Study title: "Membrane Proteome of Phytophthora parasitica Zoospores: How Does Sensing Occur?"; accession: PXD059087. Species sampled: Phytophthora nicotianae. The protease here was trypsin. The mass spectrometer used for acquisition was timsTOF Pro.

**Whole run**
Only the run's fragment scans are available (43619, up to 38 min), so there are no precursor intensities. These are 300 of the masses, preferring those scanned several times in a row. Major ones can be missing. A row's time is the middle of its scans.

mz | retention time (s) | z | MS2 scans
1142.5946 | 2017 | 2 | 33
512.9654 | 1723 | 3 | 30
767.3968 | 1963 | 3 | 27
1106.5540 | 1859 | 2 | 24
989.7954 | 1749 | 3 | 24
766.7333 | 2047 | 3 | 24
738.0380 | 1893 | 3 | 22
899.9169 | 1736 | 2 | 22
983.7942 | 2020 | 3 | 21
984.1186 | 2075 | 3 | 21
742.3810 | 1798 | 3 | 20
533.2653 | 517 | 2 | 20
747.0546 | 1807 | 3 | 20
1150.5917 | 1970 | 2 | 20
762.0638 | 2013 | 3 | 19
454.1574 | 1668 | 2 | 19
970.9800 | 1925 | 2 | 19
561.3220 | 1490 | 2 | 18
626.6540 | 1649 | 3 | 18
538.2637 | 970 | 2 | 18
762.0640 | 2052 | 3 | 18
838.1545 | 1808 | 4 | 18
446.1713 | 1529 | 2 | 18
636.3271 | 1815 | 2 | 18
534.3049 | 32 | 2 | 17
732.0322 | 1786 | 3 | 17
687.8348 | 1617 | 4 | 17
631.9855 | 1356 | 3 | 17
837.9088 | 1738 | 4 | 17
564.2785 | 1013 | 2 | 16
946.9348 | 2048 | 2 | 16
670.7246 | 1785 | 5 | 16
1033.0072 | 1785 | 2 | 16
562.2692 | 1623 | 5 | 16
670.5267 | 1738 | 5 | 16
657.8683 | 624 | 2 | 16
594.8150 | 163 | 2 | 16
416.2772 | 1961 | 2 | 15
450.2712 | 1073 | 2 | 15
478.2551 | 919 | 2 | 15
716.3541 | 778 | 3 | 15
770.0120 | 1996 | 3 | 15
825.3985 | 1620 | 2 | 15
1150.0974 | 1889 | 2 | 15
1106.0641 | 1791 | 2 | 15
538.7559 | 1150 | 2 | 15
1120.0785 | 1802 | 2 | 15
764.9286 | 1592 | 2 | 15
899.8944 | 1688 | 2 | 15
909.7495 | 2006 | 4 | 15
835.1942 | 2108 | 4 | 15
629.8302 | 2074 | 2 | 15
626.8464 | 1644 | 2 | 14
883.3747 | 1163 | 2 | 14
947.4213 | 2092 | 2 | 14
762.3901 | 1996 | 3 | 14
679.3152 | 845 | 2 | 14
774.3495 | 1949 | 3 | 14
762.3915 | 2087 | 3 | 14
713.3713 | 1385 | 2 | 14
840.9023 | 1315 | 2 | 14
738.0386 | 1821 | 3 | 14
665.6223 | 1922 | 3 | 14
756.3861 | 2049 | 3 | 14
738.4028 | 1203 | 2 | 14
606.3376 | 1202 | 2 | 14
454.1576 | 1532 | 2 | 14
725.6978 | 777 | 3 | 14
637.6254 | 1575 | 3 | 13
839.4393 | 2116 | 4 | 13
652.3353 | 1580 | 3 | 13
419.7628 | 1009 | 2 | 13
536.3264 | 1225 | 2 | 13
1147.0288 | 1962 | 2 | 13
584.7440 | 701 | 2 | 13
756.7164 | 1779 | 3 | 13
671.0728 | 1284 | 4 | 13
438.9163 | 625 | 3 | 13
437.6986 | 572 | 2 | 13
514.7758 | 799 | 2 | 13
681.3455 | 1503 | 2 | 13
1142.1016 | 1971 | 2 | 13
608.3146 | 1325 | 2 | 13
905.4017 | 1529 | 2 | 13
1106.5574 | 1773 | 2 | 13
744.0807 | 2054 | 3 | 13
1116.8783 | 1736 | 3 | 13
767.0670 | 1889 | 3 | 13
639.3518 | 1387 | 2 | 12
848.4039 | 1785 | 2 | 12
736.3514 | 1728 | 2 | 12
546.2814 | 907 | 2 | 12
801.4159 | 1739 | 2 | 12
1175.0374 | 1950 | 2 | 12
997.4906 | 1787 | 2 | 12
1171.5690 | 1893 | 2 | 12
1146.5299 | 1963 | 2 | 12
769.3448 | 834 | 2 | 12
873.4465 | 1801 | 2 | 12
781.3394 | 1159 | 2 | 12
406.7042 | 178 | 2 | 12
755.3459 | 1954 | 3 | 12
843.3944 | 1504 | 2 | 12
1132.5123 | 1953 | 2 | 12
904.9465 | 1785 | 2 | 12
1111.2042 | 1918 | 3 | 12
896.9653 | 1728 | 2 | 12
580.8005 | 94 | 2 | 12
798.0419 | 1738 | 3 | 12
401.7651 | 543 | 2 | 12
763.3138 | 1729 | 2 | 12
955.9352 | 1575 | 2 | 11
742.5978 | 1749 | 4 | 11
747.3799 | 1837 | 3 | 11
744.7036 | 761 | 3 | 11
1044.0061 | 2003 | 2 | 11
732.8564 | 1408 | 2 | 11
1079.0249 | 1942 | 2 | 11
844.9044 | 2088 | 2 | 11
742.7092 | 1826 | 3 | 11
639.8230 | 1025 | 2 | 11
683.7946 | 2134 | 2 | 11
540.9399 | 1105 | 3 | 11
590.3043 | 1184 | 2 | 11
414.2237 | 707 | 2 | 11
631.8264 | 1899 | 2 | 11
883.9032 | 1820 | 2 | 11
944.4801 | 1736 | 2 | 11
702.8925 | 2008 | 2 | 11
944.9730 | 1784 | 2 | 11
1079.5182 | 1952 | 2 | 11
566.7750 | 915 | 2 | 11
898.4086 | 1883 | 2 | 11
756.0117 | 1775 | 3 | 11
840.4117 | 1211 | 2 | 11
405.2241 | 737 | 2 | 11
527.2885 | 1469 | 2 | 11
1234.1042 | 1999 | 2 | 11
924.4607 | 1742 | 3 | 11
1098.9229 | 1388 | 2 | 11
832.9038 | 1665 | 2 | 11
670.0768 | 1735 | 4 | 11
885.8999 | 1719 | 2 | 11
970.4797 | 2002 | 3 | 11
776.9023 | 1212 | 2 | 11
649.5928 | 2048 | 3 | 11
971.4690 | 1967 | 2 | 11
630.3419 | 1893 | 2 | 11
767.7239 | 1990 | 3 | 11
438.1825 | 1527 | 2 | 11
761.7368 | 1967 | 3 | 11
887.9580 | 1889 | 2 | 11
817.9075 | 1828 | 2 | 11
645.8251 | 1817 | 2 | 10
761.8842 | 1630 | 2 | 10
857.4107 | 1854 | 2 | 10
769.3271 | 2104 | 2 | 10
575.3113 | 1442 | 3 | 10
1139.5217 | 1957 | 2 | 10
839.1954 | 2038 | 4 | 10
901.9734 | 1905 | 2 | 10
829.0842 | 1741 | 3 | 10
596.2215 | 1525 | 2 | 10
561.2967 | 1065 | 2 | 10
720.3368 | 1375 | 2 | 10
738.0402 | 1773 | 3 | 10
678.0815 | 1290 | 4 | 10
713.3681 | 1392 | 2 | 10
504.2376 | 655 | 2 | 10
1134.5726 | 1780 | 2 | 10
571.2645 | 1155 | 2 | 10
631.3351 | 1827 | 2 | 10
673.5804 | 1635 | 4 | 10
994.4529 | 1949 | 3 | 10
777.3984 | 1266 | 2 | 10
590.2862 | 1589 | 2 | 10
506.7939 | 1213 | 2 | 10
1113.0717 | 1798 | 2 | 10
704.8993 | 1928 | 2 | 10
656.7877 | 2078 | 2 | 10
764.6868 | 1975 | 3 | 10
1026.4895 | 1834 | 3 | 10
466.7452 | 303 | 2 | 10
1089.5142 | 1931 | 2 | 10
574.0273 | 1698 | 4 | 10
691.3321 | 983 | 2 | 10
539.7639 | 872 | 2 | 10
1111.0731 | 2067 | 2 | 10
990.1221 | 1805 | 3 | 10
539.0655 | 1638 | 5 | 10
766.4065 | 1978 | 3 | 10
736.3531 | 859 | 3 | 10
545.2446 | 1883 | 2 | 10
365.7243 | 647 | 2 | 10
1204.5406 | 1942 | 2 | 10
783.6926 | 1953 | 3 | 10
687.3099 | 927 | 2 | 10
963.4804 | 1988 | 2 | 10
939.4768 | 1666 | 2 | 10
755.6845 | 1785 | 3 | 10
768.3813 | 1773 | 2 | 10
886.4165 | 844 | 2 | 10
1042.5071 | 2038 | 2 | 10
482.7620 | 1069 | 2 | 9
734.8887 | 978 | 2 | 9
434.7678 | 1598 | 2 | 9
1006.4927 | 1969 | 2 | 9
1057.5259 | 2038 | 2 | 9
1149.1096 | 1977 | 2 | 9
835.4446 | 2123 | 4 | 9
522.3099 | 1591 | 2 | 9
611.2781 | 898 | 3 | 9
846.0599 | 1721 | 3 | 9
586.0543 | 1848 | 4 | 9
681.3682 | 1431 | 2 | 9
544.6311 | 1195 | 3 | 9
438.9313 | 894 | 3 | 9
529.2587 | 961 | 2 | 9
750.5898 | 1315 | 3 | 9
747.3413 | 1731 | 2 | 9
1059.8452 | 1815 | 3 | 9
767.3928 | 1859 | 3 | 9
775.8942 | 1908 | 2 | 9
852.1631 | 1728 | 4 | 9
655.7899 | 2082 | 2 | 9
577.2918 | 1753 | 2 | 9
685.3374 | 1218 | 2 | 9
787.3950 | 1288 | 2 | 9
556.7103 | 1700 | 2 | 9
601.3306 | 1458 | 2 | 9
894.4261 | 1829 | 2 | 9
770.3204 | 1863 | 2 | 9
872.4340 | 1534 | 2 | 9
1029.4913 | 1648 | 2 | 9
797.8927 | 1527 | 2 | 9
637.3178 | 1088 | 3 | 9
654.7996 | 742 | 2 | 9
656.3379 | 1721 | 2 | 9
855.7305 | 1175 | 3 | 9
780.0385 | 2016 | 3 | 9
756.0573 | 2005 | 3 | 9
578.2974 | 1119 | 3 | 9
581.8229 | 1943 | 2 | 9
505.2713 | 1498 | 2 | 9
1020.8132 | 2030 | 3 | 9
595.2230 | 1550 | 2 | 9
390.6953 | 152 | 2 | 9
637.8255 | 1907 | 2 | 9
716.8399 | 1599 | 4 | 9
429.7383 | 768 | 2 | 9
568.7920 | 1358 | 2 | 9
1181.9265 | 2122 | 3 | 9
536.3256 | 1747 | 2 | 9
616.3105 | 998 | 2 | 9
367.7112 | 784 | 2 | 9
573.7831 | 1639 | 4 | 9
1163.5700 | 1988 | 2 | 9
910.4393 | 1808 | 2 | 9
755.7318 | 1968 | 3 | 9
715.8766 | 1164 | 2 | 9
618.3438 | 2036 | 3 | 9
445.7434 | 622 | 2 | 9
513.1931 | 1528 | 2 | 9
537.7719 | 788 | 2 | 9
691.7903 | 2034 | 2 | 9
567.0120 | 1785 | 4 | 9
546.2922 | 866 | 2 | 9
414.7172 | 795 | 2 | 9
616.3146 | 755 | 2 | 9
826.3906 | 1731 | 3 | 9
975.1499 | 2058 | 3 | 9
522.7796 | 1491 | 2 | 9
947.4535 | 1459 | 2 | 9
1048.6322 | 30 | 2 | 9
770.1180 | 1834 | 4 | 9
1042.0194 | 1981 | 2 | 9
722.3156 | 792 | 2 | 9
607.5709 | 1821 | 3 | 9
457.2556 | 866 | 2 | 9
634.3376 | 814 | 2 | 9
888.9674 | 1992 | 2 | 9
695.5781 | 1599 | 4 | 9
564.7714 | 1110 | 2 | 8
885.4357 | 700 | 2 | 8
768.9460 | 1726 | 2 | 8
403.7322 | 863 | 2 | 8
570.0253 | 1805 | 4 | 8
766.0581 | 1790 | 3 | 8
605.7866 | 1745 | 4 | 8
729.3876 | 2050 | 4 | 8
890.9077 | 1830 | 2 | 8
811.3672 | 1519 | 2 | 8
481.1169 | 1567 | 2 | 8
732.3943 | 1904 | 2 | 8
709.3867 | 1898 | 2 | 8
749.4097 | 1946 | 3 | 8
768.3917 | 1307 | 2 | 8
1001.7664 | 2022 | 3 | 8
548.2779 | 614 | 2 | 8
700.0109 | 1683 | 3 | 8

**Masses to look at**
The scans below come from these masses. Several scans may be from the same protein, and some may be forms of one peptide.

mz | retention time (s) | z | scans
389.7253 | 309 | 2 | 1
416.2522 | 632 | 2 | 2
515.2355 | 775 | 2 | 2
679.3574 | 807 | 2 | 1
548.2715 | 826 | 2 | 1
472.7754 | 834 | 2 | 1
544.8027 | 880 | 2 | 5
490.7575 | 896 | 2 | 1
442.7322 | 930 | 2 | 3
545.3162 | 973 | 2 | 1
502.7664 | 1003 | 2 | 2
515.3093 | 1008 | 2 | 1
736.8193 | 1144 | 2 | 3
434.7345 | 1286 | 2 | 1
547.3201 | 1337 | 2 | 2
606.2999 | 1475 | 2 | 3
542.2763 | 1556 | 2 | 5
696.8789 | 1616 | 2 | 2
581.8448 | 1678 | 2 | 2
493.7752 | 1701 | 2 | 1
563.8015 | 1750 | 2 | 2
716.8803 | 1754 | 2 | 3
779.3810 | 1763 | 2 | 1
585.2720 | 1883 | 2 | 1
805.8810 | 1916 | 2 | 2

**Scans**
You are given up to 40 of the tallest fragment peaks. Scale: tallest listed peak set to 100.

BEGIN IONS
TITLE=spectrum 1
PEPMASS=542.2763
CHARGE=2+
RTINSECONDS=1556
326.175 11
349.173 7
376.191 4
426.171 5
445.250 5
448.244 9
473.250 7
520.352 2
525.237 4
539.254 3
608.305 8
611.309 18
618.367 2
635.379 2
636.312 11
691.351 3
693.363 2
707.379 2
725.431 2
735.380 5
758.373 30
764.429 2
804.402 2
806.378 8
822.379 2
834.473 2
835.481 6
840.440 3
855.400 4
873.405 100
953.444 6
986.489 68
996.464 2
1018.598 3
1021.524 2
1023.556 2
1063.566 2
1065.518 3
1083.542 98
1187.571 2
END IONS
Possible sequences:
1) PLDFYVSDK (confidence 99%)
Peak annotations: [(349.173, "y3"), (448.244, "y4"), (611.309, "y5"), (758.373, "y6"), (873.405, "y7"), (986.489, "y8"), (326.175, "b3"), (473.250, "b4"), (636.312, "b5"), (735.380, "b6"), (855.400, "y7-H2O"), (804.402, "b7-H2O"), (445.250, "a4"), (707.379, "a6"), (1083.542, "precursor"), (376.191, "internal LDF"), (426.171, "internal DFY"), (525.237, "internal DFYV"), (539.254, "internal LDFY")]

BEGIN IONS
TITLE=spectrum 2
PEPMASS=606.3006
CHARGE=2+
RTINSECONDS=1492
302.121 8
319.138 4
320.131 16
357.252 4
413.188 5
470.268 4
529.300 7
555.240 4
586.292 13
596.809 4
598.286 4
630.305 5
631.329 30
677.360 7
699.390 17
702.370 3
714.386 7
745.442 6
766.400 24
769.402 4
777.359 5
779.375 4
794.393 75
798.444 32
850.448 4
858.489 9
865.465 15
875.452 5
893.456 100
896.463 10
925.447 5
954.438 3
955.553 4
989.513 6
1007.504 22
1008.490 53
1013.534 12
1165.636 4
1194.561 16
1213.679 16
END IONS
Possible sequences: no peptide assigned

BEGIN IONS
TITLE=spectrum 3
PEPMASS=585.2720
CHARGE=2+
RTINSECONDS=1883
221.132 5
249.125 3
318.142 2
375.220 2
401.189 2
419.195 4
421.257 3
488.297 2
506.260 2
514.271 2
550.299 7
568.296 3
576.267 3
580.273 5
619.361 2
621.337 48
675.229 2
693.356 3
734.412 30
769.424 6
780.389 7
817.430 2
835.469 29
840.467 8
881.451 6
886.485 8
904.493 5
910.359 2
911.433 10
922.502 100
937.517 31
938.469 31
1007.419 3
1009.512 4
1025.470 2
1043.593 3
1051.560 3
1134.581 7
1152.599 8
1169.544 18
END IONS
Possible sequences:
1) C(+57.02)AGFDMIDLK (confidence 90%)
Peak annotations: [(375.220, "y3"), (619.361, "y5"), (881.451, "y7"), (938.469, "y8"), (1009.512, "y9"), (910.359, "b8"), (576.267, "precursor-H2O^2"), (1169.544, "precursor")]
Apparently also in the isolation window: TFSTIAEFVR/2 at m/z 585.81, with b2 249.125, y3 421.257, y4 550.299, y5 621.337, y7 835.469, y8 922.502

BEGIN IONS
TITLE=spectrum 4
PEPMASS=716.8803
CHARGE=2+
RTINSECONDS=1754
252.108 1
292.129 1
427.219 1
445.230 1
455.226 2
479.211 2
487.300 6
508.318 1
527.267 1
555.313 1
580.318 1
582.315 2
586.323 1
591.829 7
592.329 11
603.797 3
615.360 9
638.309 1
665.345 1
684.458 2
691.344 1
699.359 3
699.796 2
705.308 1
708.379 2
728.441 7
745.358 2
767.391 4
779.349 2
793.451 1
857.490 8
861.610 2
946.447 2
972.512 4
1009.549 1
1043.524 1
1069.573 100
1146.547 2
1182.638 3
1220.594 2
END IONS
Possible sequences:
1) SYLPDEIQAIQR (confidence 99%)
Peak annotations: [(487.300, "y4"), (615.360, "y5"), (728.441, "y6"), (857.490, "y7"), (972.512, "y8"), (1069.573, "y9"), (1182.638, "y10"), (591.829, "y10^2"), (705.308, "b6"), (946.447, "b8")]

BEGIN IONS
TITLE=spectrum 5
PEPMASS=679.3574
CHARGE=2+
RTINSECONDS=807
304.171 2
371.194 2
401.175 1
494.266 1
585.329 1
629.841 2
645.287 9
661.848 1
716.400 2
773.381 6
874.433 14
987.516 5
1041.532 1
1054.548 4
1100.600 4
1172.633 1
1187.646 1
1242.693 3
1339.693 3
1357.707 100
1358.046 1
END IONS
Possible sequences:
1) DAALLTKPEDER (confidence 99%)
Peak annotations: [(645.287, "y5"), (773.381, "y6"), (874.433, "y7"), (987.516, "y8"), (494.266, "y8^2"), (1100.600, "y9"), (371.194, "b4"), (585.329, "b6"), (1054.548, "b10"), (401.175, "y3-H2O"), (1357.707, "precursor")]

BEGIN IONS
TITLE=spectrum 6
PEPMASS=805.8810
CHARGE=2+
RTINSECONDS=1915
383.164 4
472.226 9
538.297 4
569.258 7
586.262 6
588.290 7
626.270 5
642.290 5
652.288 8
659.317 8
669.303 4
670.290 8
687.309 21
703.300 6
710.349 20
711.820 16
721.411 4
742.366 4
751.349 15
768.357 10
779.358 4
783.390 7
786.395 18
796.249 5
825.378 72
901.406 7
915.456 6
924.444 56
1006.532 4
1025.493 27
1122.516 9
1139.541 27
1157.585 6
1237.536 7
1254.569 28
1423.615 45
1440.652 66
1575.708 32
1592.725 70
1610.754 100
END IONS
Possible sequences:
1) GLWDNTVDGDSLYR (confidence 99%)
Peak annotations: [(538.297, "y4"), (710.349, "y6"), (825.378, "y7"), (924.444, "y8"), (1025.493, "y9"), (1139.541, "y10"), (1254.569, "y11"), (1440.652, "y12"), (472.226, "b4"), (586.262, "b5"), (687.309, "b6"), (901.406, "b8"), (1122.516, "y10-NH3"), (1237.536, "y11-NH3"), (1423.615, "y12-NH3"), (711.820, "y12-H2O^2"), (669.303, "b6-H2O"), (670.290, "b6-NH3"), (768.357, "b7-H2O"), (659.317, "a6"), (1610.754, "precursor")]

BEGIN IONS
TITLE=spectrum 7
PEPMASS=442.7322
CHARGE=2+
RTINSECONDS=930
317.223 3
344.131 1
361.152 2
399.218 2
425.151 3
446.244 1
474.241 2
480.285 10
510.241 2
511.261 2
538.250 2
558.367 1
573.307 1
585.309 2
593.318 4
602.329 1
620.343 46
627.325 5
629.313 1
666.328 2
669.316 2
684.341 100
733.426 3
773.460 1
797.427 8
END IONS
Possible sequences:
1) SLGM(+15.99)YGLK (confidence 99%)
Peak annotations: [(317.223, "y3"), (480.285, "y4"), (627.325, "y5"), (684.341, "y6"), (797.427, "y7"), (399.218, "y7^2"), (620.343, "y6-CH4SO"), (733.426, "y7-CH4SO"), (425.151, "internal GM(+15.99)YG")]

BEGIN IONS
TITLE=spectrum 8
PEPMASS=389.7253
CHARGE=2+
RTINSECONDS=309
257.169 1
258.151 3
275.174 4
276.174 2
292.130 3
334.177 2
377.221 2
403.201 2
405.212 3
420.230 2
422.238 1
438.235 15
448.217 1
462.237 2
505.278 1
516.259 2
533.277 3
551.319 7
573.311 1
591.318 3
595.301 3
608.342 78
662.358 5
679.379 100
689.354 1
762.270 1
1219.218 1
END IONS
Possible sequences:
1) VAGLYQK (confidence 98%)
Peak annotations: [(275.174, "y2"), (438.235, "y3"), (551.319, "y4"), (608.342, "y5"), (679.379, "y6"), (591.318, "y5-NH3"), (662.358, "y6-NH3"), (292.130, "internal YQ"), (334.177, "internal GLY"), (405.212, "internal LYQ"), (462.237, "internal GLYQ")]

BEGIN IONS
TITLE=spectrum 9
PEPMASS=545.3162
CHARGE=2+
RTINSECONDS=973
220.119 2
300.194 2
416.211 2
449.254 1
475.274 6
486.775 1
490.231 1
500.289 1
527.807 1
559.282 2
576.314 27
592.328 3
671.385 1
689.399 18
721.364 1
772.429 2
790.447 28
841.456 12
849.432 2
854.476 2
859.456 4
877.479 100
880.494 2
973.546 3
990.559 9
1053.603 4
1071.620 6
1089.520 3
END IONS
Possible sequences:
1) VLSTITSNVR (confidence 99%)
Peak annotations: [(576.314, "y5"), (689.399, "y6"), (790.447, "y7"), (877.479, "y8"), (990.559, "y9"), (300.194, "b3"), (559.282, "y5-NH3"), (671.385, "y6-H2O"), (772.429, "y7-H2O"), (973.546, "y9-NH3")]

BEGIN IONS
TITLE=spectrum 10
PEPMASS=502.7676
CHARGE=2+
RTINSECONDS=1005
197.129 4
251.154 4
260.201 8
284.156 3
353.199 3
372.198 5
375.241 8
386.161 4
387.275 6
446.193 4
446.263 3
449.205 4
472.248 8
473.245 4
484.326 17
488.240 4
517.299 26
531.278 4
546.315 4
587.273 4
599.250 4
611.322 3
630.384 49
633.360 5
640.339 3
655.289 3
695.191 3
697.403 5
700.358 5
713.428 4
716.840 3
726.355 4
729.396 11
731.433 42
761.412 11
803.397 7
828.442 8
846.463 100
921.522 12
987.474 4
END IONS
Possible sequences:
1) SADTIAADLK (confidence 99%)
Peak annotations: [(260.201, "y2"), (446.263, "y4"), (517.299, "y5"), (630.384, "y6"), (731.433, "y7"), (846.463, "y8"), (488.240, "b5"), (713.428, "y7-H2O"), (828.442, "y8-H2O")]

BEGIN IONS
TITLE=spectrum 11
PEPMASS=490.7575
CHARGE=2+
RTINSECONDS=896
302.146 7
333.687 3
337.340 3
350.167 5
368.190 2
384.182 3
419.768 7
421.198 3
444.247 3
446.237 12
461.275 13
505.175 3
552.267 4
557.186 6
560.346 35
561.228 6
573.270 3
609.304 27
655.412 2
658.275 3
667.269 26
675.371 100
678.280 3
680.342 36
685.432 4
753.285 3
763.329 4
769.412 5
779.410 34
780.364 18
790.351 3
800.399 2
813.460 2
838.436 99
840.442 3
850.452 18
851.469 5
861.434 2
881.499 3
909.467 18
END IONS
Possible sequences:
1) AAYDVSNLK (confidence 99%)
Peak annotations: [(461.275, "y4"), (560.346, "y5"), (675.371, "y6"), (838.436, "y7"), (909.467, "y8"), (444.247, "y4-NH3"), (446.237, "y8-H2O^2")]
Apparently also in the isolation window: MAVAYGVDR/2 at m/z 491.25, with y5 609.304, y6 680.342, y7 779.410, y8 850.452

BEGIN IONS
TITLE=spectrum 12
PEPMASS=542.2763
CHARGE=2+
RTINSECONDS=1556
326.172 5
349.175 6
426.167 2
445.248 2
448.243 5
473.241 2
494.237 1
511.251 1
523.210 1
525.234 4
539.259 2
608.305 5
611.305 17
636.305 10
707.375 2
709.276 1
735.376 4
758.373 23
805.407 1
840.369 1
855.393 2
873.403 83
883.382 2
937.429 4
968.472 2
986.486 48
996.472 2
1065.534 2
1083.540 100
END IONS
Same precursor as scan 1 and at about the same time. Recurring here: scan 1's b5, b6, y3, y4, y5, y6, y7 and y8.
Possible sequences:
1) PLDFYVSDK (confidence 99%)
Peak annotations: [(349.175, "y3"), (448.243, "y4"), (611.305, "y5"), (758.373, "y6"), (873.403, "y7"), (986.486, "y8"), (326.172, "b3"), (473.241, "b4"), (636.305, "b5"), (735.376, "b6"), (937.429, "b8"), (855.393, "y7-H2O"), (968.472, "y8-H2O"), (445.248, "a4"), (707.375, "a6"), (1083.540, "precursor"), (426.167, "internal DFY"), (525.234, "internal DFYV")]

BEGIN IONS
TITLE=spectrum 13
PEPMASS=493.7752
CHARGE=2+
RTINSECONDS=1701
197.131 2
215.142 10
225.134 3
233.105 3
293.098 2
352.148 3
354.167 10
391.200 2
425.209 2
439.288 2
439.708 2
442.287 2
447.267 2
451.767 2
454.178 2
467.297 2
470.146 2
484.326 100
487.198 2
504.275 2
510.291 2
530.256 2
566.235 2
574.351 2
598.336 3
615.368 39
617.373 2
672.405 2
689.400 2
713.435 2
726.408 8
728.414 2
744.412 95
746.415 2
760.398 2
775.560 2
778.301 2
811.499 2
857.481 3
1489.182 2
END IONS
Possible sequences:
1) ELEMPVIR (confidence 99%)
Peak annotations: [(484.326, "y4"), (615.368, "y5"), (744.412, "y6"), (857.481, "y7"), (467.297, "y4-NH3"), (598.336, "y5-NH3"), (726.408, "y6-H2O"), (354.167, "b3-H2O"), (215.142, "a2")]

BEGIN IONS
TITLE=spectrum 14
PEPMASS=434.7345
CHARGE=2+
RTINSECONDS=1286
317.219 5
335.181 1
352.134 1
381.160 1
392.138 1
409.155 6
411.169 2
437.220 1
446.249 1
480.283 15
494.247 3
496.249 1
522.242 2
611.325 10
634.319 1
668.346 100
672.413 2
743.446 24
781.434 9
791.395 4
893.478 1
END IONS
Compared with scan 7, this peptide measures about 16.00 Da lighter. Shared peaks include that scan's y3 and y4. Moved by the same mass: that scan's y5 to 611.325, y6 to 668.346, y7 to 781.434.
Possible sequences:
1) SLGMYGLK (confidence 99%)
Peak annotations: [(317.219, "y3"), (480.283, "y4"), (611.325, "y5"), (668.346, "y6"), (781.434, "y7"), (352.134, "internal GMY"), (409.155, "internal GMYG")]

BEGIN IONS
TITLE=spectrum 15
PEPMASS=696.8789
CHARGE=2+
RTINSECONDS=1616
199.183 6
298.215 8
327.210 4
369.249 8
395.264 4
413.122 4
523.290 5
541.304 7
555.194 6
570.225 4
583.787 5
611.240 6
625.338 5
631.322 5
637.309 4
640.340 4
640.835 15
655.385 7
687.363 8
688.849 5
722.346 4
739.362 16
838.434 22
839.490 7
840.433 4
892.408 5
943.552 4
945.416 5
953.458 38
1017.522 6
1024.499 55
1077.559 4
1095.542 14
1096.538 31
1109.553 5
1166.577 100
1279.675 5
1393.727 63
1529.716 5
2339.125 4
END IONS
Possible sequences:
1) IIAAADVDTTFAGK (confidence 99%)
Peak annotations: [(523.290, "y5"), (739.362, "y7"), (838.434, "y8"), (953.458, "y9"), (1024.499, "y10"), (1095.542, "y11"), (1166.577, "y12"), (583.787, "y12^2"), (1279.675, "y13"), (640.340, "y13^2"), (298.215, "b3"), (369.249, "b4"), (722.346, "y7-NH3"), (631.322, "y13-H2O^2"), (199.183, "a2")]

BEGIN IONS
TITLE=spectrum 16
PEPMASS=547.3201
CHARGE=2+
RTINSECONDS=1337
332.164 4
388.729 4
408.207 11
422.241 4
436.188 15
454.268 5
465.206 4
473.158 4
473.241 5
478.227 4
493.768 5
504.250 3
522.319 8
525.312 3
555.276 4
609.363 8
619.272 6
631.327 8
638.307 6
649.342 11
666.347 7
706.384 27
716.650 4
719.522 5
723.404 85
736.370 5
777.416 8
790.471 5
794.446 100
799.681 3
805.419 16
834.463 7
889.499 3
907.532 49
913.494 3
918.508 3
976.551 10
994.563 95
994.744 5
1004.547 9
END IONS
Possible sequences:
1) VSIANSYVIK (confidence 99%)
Peak annotations: [(609.363, "y5"), (723.404, "y6"), (794.446, "y7"), (907.532, "y8"), (454.268, "y8^2"), (994.563, "y9"), (706.384, "y6-NH3"), (777.416, "y7-NH3"), (976.551, "y9-H2O"), (555.276, "b6-NH3"), (436.188, "internal ANSY")]

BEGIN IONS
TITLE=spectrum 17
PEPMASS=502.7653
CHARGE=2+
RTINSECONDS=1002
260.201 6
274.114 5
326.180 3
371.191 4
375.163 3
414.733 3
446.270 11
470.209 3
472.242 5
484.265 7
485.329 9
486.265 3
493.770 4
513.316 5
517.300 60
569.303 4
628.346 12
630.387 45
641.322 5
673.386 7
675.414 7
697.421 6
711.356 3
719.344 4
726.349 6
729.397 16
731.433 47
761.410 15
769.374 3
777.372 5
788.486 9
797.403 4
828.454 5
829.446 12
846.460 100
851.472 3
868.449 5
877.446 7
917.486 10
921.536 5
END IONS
Same precursor as scan 10 and at about the same time. Shared peaks include that scan's y2, y5, y6, y7 and y8.
Possible sequences:
1) SADTIAADLK (confidence 99%)
Peak annotations: [(260.201, "y2"), (517.300, "y5"), (630.387, "y6"), (731.433, "y7"), (846.460, "y8"), (917.486, "y9"), (828.454, "y8-H2O"), (414.733, "y8-H2O^2"), (493.770, "precursor-H2O^2"), (371.191, "internal IAAD")]

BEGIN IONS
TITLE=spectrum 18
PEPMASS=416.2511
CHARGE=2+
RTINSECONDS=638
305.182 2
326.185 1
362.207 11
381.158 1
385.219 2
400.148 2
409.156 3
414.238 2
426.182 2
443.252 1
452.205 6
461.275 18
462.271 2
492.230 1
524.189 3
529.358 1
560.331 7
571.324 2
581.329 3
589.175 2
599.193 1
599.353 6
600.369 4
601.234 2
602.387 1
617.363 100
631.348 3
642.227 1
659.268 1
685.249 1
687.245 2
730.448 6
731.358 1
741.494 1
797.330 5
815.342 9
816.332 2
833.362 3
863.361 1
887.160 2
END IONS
Possible sequences:
1) TIGVVGTGK (confidence 99%)
Peak annotations: [(305.182, "y3"), (362.207, "y4"), (461.275, "y5"), (560.331, "y6"), (617.363, "y7"), (730.448, "y8"), (599.353, "y7-H2O")]

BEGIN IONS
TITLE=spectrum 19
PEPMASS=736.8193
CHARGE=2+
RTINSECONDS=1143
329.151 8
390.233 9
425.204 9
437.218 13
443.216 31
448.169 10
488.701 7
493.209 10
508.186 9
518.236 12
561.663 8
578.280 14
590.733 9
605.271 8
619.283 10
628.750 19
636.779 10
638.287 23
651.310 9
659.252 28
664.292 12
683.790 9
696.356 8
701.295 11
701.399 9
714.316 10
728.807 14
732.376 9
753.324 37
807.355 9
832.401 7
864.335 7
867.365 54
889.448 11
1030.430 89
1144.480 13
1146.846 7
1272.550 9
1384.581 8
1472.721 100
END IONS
Possible sequences:
1) AEELYNDNSFDR (confidence 99%)
Peak annotations: [(437.218, "y3"), (638.287, "y5"), (753.324, "y6"), (867.365, "y7"), (1030.430, "y8"), (1272.550, "y10"), (636.779, "y10^2"), (701.295, "y11^2"), (443.216, "b4"), (1384.581, "y11-NH3"), (425.204, "b4-H2O")]

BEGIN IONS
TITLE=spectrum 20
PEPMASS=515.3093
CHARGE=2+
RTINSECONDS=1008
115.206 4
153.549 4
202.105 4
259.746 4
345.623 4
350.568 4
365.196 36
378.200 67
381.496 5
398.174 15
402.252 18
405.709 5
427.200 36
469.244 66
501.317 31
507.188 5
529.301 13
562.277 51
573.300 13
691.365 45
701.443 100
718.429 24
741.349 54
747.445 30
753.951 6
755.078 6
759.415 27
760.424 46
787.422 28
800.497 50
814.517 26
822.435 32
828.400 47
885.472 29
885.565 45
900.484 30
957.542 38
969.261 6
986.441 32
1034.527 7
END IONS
Possible sequences:
1) SGAITVVVQR (confidence 99%)
Peak annotations: [(402.252, "y3"), (501.317, "y4"), (701.443, "y6"), (814.517, "y7"), (885.565, "y8"), (529.301, "b6")]

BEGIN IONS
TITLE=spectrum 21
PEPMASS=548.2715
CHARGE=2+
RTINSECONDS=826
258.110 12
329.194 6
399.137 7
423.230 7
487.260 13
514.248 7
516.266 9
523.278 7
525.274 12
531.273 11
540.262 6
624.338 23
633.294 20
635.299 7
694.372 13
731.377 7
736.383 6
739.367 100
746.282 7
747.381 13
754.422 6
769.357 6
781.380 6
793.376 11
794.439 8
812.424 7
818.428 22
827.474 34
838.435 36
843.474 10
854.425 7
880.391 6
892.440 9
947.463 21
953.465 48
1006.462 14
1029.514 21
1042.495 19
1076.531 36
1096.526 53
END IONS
Against scan 15, the neutral mass is about 297.21 Da lighter. The peaks in common include scan 15's y7, y8 and y9.
Possible sequences:
1) AADVDTTFAGK (confidence 99%)
Peak annotations: [(624.338, "y6"), (739.367, "y7"), (838.435, "y8"), (953.465, "y9"), (258.110, "b3")]

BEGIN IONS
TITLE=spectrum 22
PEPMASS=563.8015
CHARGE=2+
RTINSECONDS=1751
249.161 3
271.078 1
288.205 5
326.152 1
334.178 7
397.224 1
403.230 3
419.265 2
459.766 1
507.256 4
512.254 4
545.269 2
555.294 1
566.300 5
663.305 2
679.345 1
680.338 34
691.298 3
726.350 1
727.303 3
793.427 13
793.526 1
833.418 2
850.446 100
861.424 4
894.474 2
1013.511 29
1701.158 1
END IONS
Possible sequences:
1) LYGLNYDLR (confidence 99%)
Peak annotations: [(288.205, "y2"), (403.230, "y3"), (566.300, "y4"), (680.338, "y5"), (793.427, "y6"), (850.446, "y7"), (1013.511, "y8"), (507.256, "y8^2"), (334.178, "b3"), (663.305, "y5-NH3"), (833.418, "y7-NH3"), (249.161, "a2"), (555.294, "precursor-NH3^2")]

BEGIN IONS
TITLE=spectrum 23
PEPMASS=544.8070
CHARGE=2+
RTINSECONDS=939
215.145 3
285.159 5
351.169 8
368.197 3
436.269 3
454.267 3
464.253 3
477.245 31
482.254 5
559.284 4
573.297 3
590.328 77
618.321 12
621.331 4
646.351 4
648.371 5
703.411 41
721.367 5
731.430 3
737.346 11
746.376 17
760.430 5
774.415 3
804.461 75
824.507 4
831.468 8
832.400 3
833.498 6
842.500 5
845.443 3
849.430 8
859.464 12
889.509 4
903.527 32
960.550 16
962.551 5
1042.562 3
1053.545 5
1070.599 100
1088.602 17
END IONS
Possible sequences:
1) QGVTIINTSR (confidence 99%)
Peak annotations: [(477.245, "y4"), (590.328, "y5"), (703.411, "y6"), (804.461, "y7"), (903.527, "y8"), (960.550, "y9"), (285.159, "b3"), (573.297, "y5-NH3"), (368.197, "b4-H2O")]

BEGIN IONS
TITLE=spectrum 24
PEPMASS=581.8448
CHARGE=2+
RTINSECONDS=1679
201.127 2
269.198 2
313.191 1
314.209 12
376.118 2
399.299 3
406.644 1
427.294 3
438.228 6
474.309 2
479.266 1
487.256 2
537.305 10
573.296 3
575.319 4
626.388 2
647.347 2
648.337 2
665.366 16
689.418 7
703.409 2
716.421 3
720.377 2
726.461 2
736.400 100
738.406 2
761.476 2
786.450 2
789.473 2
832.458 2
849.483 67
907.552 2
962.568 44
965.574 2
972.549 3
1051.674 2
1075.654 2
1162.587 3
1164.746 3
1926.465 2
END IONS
Possible sequences:
1) SLLIAQVYQK (confidence 99%)
Peak annotations: [(537.305, "y4"), (665.366, "y5"), (736.400, "y6"), (849.483, "y7"), (962.568, "y8"), (1075.654, "y9"), (201.127, "b2"), (314.209, "b3"), (427.294, "b4"), (626.388, "b6"), (648.337, "y5-NH3"), (832.458, "y7-NH3"), (399.299, "a4")]

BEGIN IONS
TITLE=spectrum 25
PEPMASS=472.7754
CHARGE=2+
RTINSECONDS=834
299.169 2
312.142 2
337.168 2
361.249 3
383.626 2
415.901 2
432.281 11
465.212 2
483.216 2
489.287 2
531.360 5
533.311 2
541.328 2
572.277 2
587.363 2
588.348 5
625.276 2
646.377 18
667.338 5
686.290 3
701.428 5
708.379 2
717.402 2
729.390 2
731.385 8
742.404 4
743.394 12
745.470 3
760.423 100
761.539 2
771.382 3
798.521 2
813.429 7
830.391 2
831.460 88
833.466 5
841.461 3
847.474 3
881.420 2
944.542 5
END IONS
Possible sequences:
1) LANDVATLK (confidence 99%)
Peak annotations: [(361.249, "y3"), (432.281, "y4"), (531.360, "y5"), (646.377, "y6"), (760.423, "y7"), (831.460, "y8"), (299.169, "b3"), (742.404, "y7-H2O"), (743.394, "y7-NH3"), (667.338, "b7-H2O"), (944.542, "precursor")]

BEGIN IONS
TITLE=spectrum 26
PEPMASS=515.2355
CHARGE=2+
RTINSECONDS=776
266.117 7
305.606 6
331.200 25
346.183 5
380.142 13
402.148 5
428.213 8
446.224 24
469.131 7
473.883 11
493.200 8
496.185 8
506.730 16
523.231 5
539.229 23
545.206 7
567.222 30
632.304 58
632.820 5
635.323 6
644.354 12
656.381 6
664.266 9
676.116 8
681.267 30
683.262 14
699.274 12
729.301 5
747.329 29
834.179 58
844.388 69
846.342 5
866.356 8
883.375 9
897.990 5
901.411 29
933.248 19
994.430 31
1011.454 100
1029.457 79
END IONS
Possible sequences:
1) QGPDWDPSK (confidence 99%)
Peak annotations: [(331.200, "y3"), (446.224, "y4"), (632.304, "y5"), (747.329, "y6"), (844.388, "y7"), (901.411, "y8"), (699.274, "b6"), (883.375, "b8"), (428.213, "y4-H2O"), (266.117, "b3-NH3"), (567.222, "b5-NH3"), (681.267, "b6-H2O"), (506.730, "precursor-NH3^2")]

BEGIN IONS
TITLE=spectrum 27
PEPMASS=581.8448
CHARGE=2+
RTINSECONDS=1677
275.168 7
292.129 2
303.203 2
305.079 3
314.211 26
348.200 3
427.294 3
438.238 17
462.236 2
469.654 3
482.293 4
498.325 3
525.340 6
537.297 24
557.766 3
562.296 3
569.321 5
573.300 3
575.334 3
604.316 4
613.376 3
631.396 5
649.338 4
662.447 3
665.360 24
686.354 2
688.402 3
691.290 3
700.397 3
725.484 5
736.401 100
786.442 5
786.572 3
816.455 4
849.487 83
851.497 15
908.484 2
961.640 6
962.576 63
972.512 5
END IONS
Same precursor as scan 24 and at about the same time. The peaks in common include scan 24's b3, b4, y4, y5, y6, y7 and y8.
Possible sequences:
1) SLLIAQVYQK (confidence 99%)
Peak annotations: [(275.168, "y2"), (438.238, "y3"), (537.297, "y4"), (665.360, "y5"), (736.401, "y6"), (849.487, "y7"), (962.576, "y8"), (314.211, "b3"), (427.294, "b4"), (498.325, "b5"), (292.129, "internal YQ"), (462.236, "internal AQVY")]

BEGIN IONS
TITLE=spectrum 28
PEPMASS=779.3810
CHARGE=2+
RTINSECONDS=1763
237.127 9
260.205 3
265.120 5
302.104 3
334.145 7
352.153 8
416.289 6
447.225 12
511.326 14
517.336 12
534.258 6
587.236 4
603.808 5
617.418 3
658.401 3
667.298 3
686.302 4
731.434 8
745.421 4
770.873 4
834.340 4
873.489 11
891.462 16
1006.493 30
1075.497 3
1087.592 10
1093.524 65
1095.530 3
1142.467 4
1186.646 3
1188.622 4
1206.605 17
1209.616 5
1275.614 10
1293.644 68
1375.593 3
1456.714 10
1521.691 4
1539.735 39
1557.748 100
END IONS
Possible sequences:
1) TYSLSDC(+57.02)DVTGVLK (confidence 99%)
Peak annotations: [(416.289, "y4"), (517.336, "y5"), (731.434, "y7"), (891.462, "y8"), (1006.493, "y9"), (1093.524, "y10"), (1206.605, "y11"), (603.808, "y11^2"), (1293.644, "y12"), (1456.714, "y13"), (265.120, "b2"), (352.153, "b3"), (667.298, "b6"), (1142.467, "b10"), (334.145, "b3-H2O"), (447.225, "b4-H2O"), (534.258, "b5-H2O"), (237.127, "a2"), (770.873, "precursor-NH3^2"), (1557.748, "precursor")]
Apparently also in the isolation window: DADAVDVQSFPPVAK/2 at m/z 779.89, with y5 511.326, b6 587.236, b7 686.302, y8 873.489, y11 1186.646

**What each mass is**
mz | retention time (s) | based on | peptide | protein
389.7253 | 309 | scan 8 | VAGLYQK | Complex III subunit VII (A0A0W8D1U8)
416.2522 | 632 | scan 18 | TIGVVGTGK | S-adenosyl-L-homocysteine hydrolase NAD binding domain-containing protein (W2NBB2)
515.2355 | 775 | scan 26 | QGPDWDPSK | glucan endo-1,3-beta-D-glucosidase (W2LAC5)
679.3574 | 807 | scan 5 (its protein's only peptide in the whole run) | DAALLTKPEDER | Uncharacterized protein (W2NJR2) (rests on one peptide)
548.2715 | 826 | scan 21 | AADVDTTFAGK | Uncharacterized protein (W2KKM9)
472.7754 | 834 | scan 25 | LANDVATLK | PCI domain-containing protein (W2I277)
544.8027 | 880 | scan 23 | QGVTIINTSR | a variant or close relative of S-adenosyl-L-homocysteine hydrolase NAD binding domain-containing protein (W2NBB2)
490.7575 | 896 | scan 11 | AAYDVSNLK | Regulator of microtubule dynamics protein 1 (W2J3M3)
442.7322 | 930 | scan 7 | SLGM(+15.99)YGLK | Complex III subunit VII (A0A0W8D1U8)
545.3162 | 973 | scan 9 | VLSTITSNVR | glucan endo-1,3-beta-D-glucosidase (W2LAC5)
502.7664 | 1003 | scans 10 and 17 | SADTIAADLK | glucan endo-1,3-beta-D-glucosidase (W2LAC5)
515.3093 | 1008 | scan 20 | SGAITVVVQR | PCI domain-containing protein (W2I277)
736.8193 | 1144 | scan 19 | AEELYNDNSFDR | Regulator of microtubule dynamics protein 1 (W2J3M3)
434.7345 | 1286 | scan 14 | SLGMYGLK | Complex III subunit VII (A0A0W8D1U8)
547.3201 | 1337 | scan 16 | VSIANSYVIK | Regulator of microtubule dynamics protein 1 (W2J3M3)
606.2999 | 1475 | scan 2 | unlabelled | -
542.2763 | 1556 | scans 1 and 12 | PLDFYVSDK | Complex III subunit VII (A0A0W8D1U8)
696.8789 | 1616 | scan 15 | IIAAADVDTTFAGK | Uncharacterized protein (W2KKM9)
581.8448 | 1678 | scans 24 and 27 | SLLIAQVYQK | Regulator of microtubule dynamics protein 1 (W2J3M3)
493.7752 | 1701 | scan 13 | ELEMPVIR | S-adenosyl-L-homocysteine hydrolase NAD binding domain-containing protein (W2NBB2)
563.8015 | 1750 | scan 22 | LYGLNYDLR | glucan endo-1,3-beta-D-glucosidase (W2LAC5)
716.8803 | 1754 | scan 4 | SYLPDEIQAIQR | Complex III subunit VII (A0A0W8D1U8)
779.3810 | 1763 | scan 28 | TYSLSDC(+57.02)DVTGVLK | glucan endo-1,3-beta-D-glucosidase (W2LAC5)
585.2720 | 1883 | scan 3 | C(+57.02)AGFDMIDLK | S-adenosyl-L-homocysteine hydrolase NAD binding domain-containing protein (W2NBB2)
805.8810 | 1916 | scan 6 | GLWDNTVDGDSLYR | Uncharacterized protein (W2KKM9)

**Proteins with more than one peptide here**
- Scans 1, 4, 7, 8, 12 and 14: 4 peptides of Complex III subunit VII (AM587_10016871, A0A0W8D1U8). These scans cover residues 7-13, 18-25 and 66-86 of its 344 residues.
- Scans 3, 13, 18 and 23: 4 peptides of S-adenosyl-L-homocysteine hydrolase NAD binding domain-containing protein (L914_09217, W2NBB2) or of its close relatives.
- Scans 6, 15 and 21: 3 peptides of Uncharacterized protein (AM588_10001243, W2KKM9). These scans cover residues 26-39 and 167-180 of its 542 residues.
- Scans 9, 10, 17, 22, 26 and 28: 5 peptides of glucan endo-1,3-beta-D-glucosidase (L917_07628, W2LAC5). These scans cover residues 26-43 and 46-79 of its 394 residues.
- Scans 11, 16, 19, 24 and 27: 4 peptides of Regulator of microtubule dynamics protein 1 (L916_07897, W2J3M3). These scans cover residues 72-83, 110-118, 168-177 and 249-258 of its 296 residues.
- Scans 20 and 25: 2 peptides of PCI domain-containing protein (L915_18385, W2I277). These scans cover residues 48-56 and 90-99 of its 437 residues.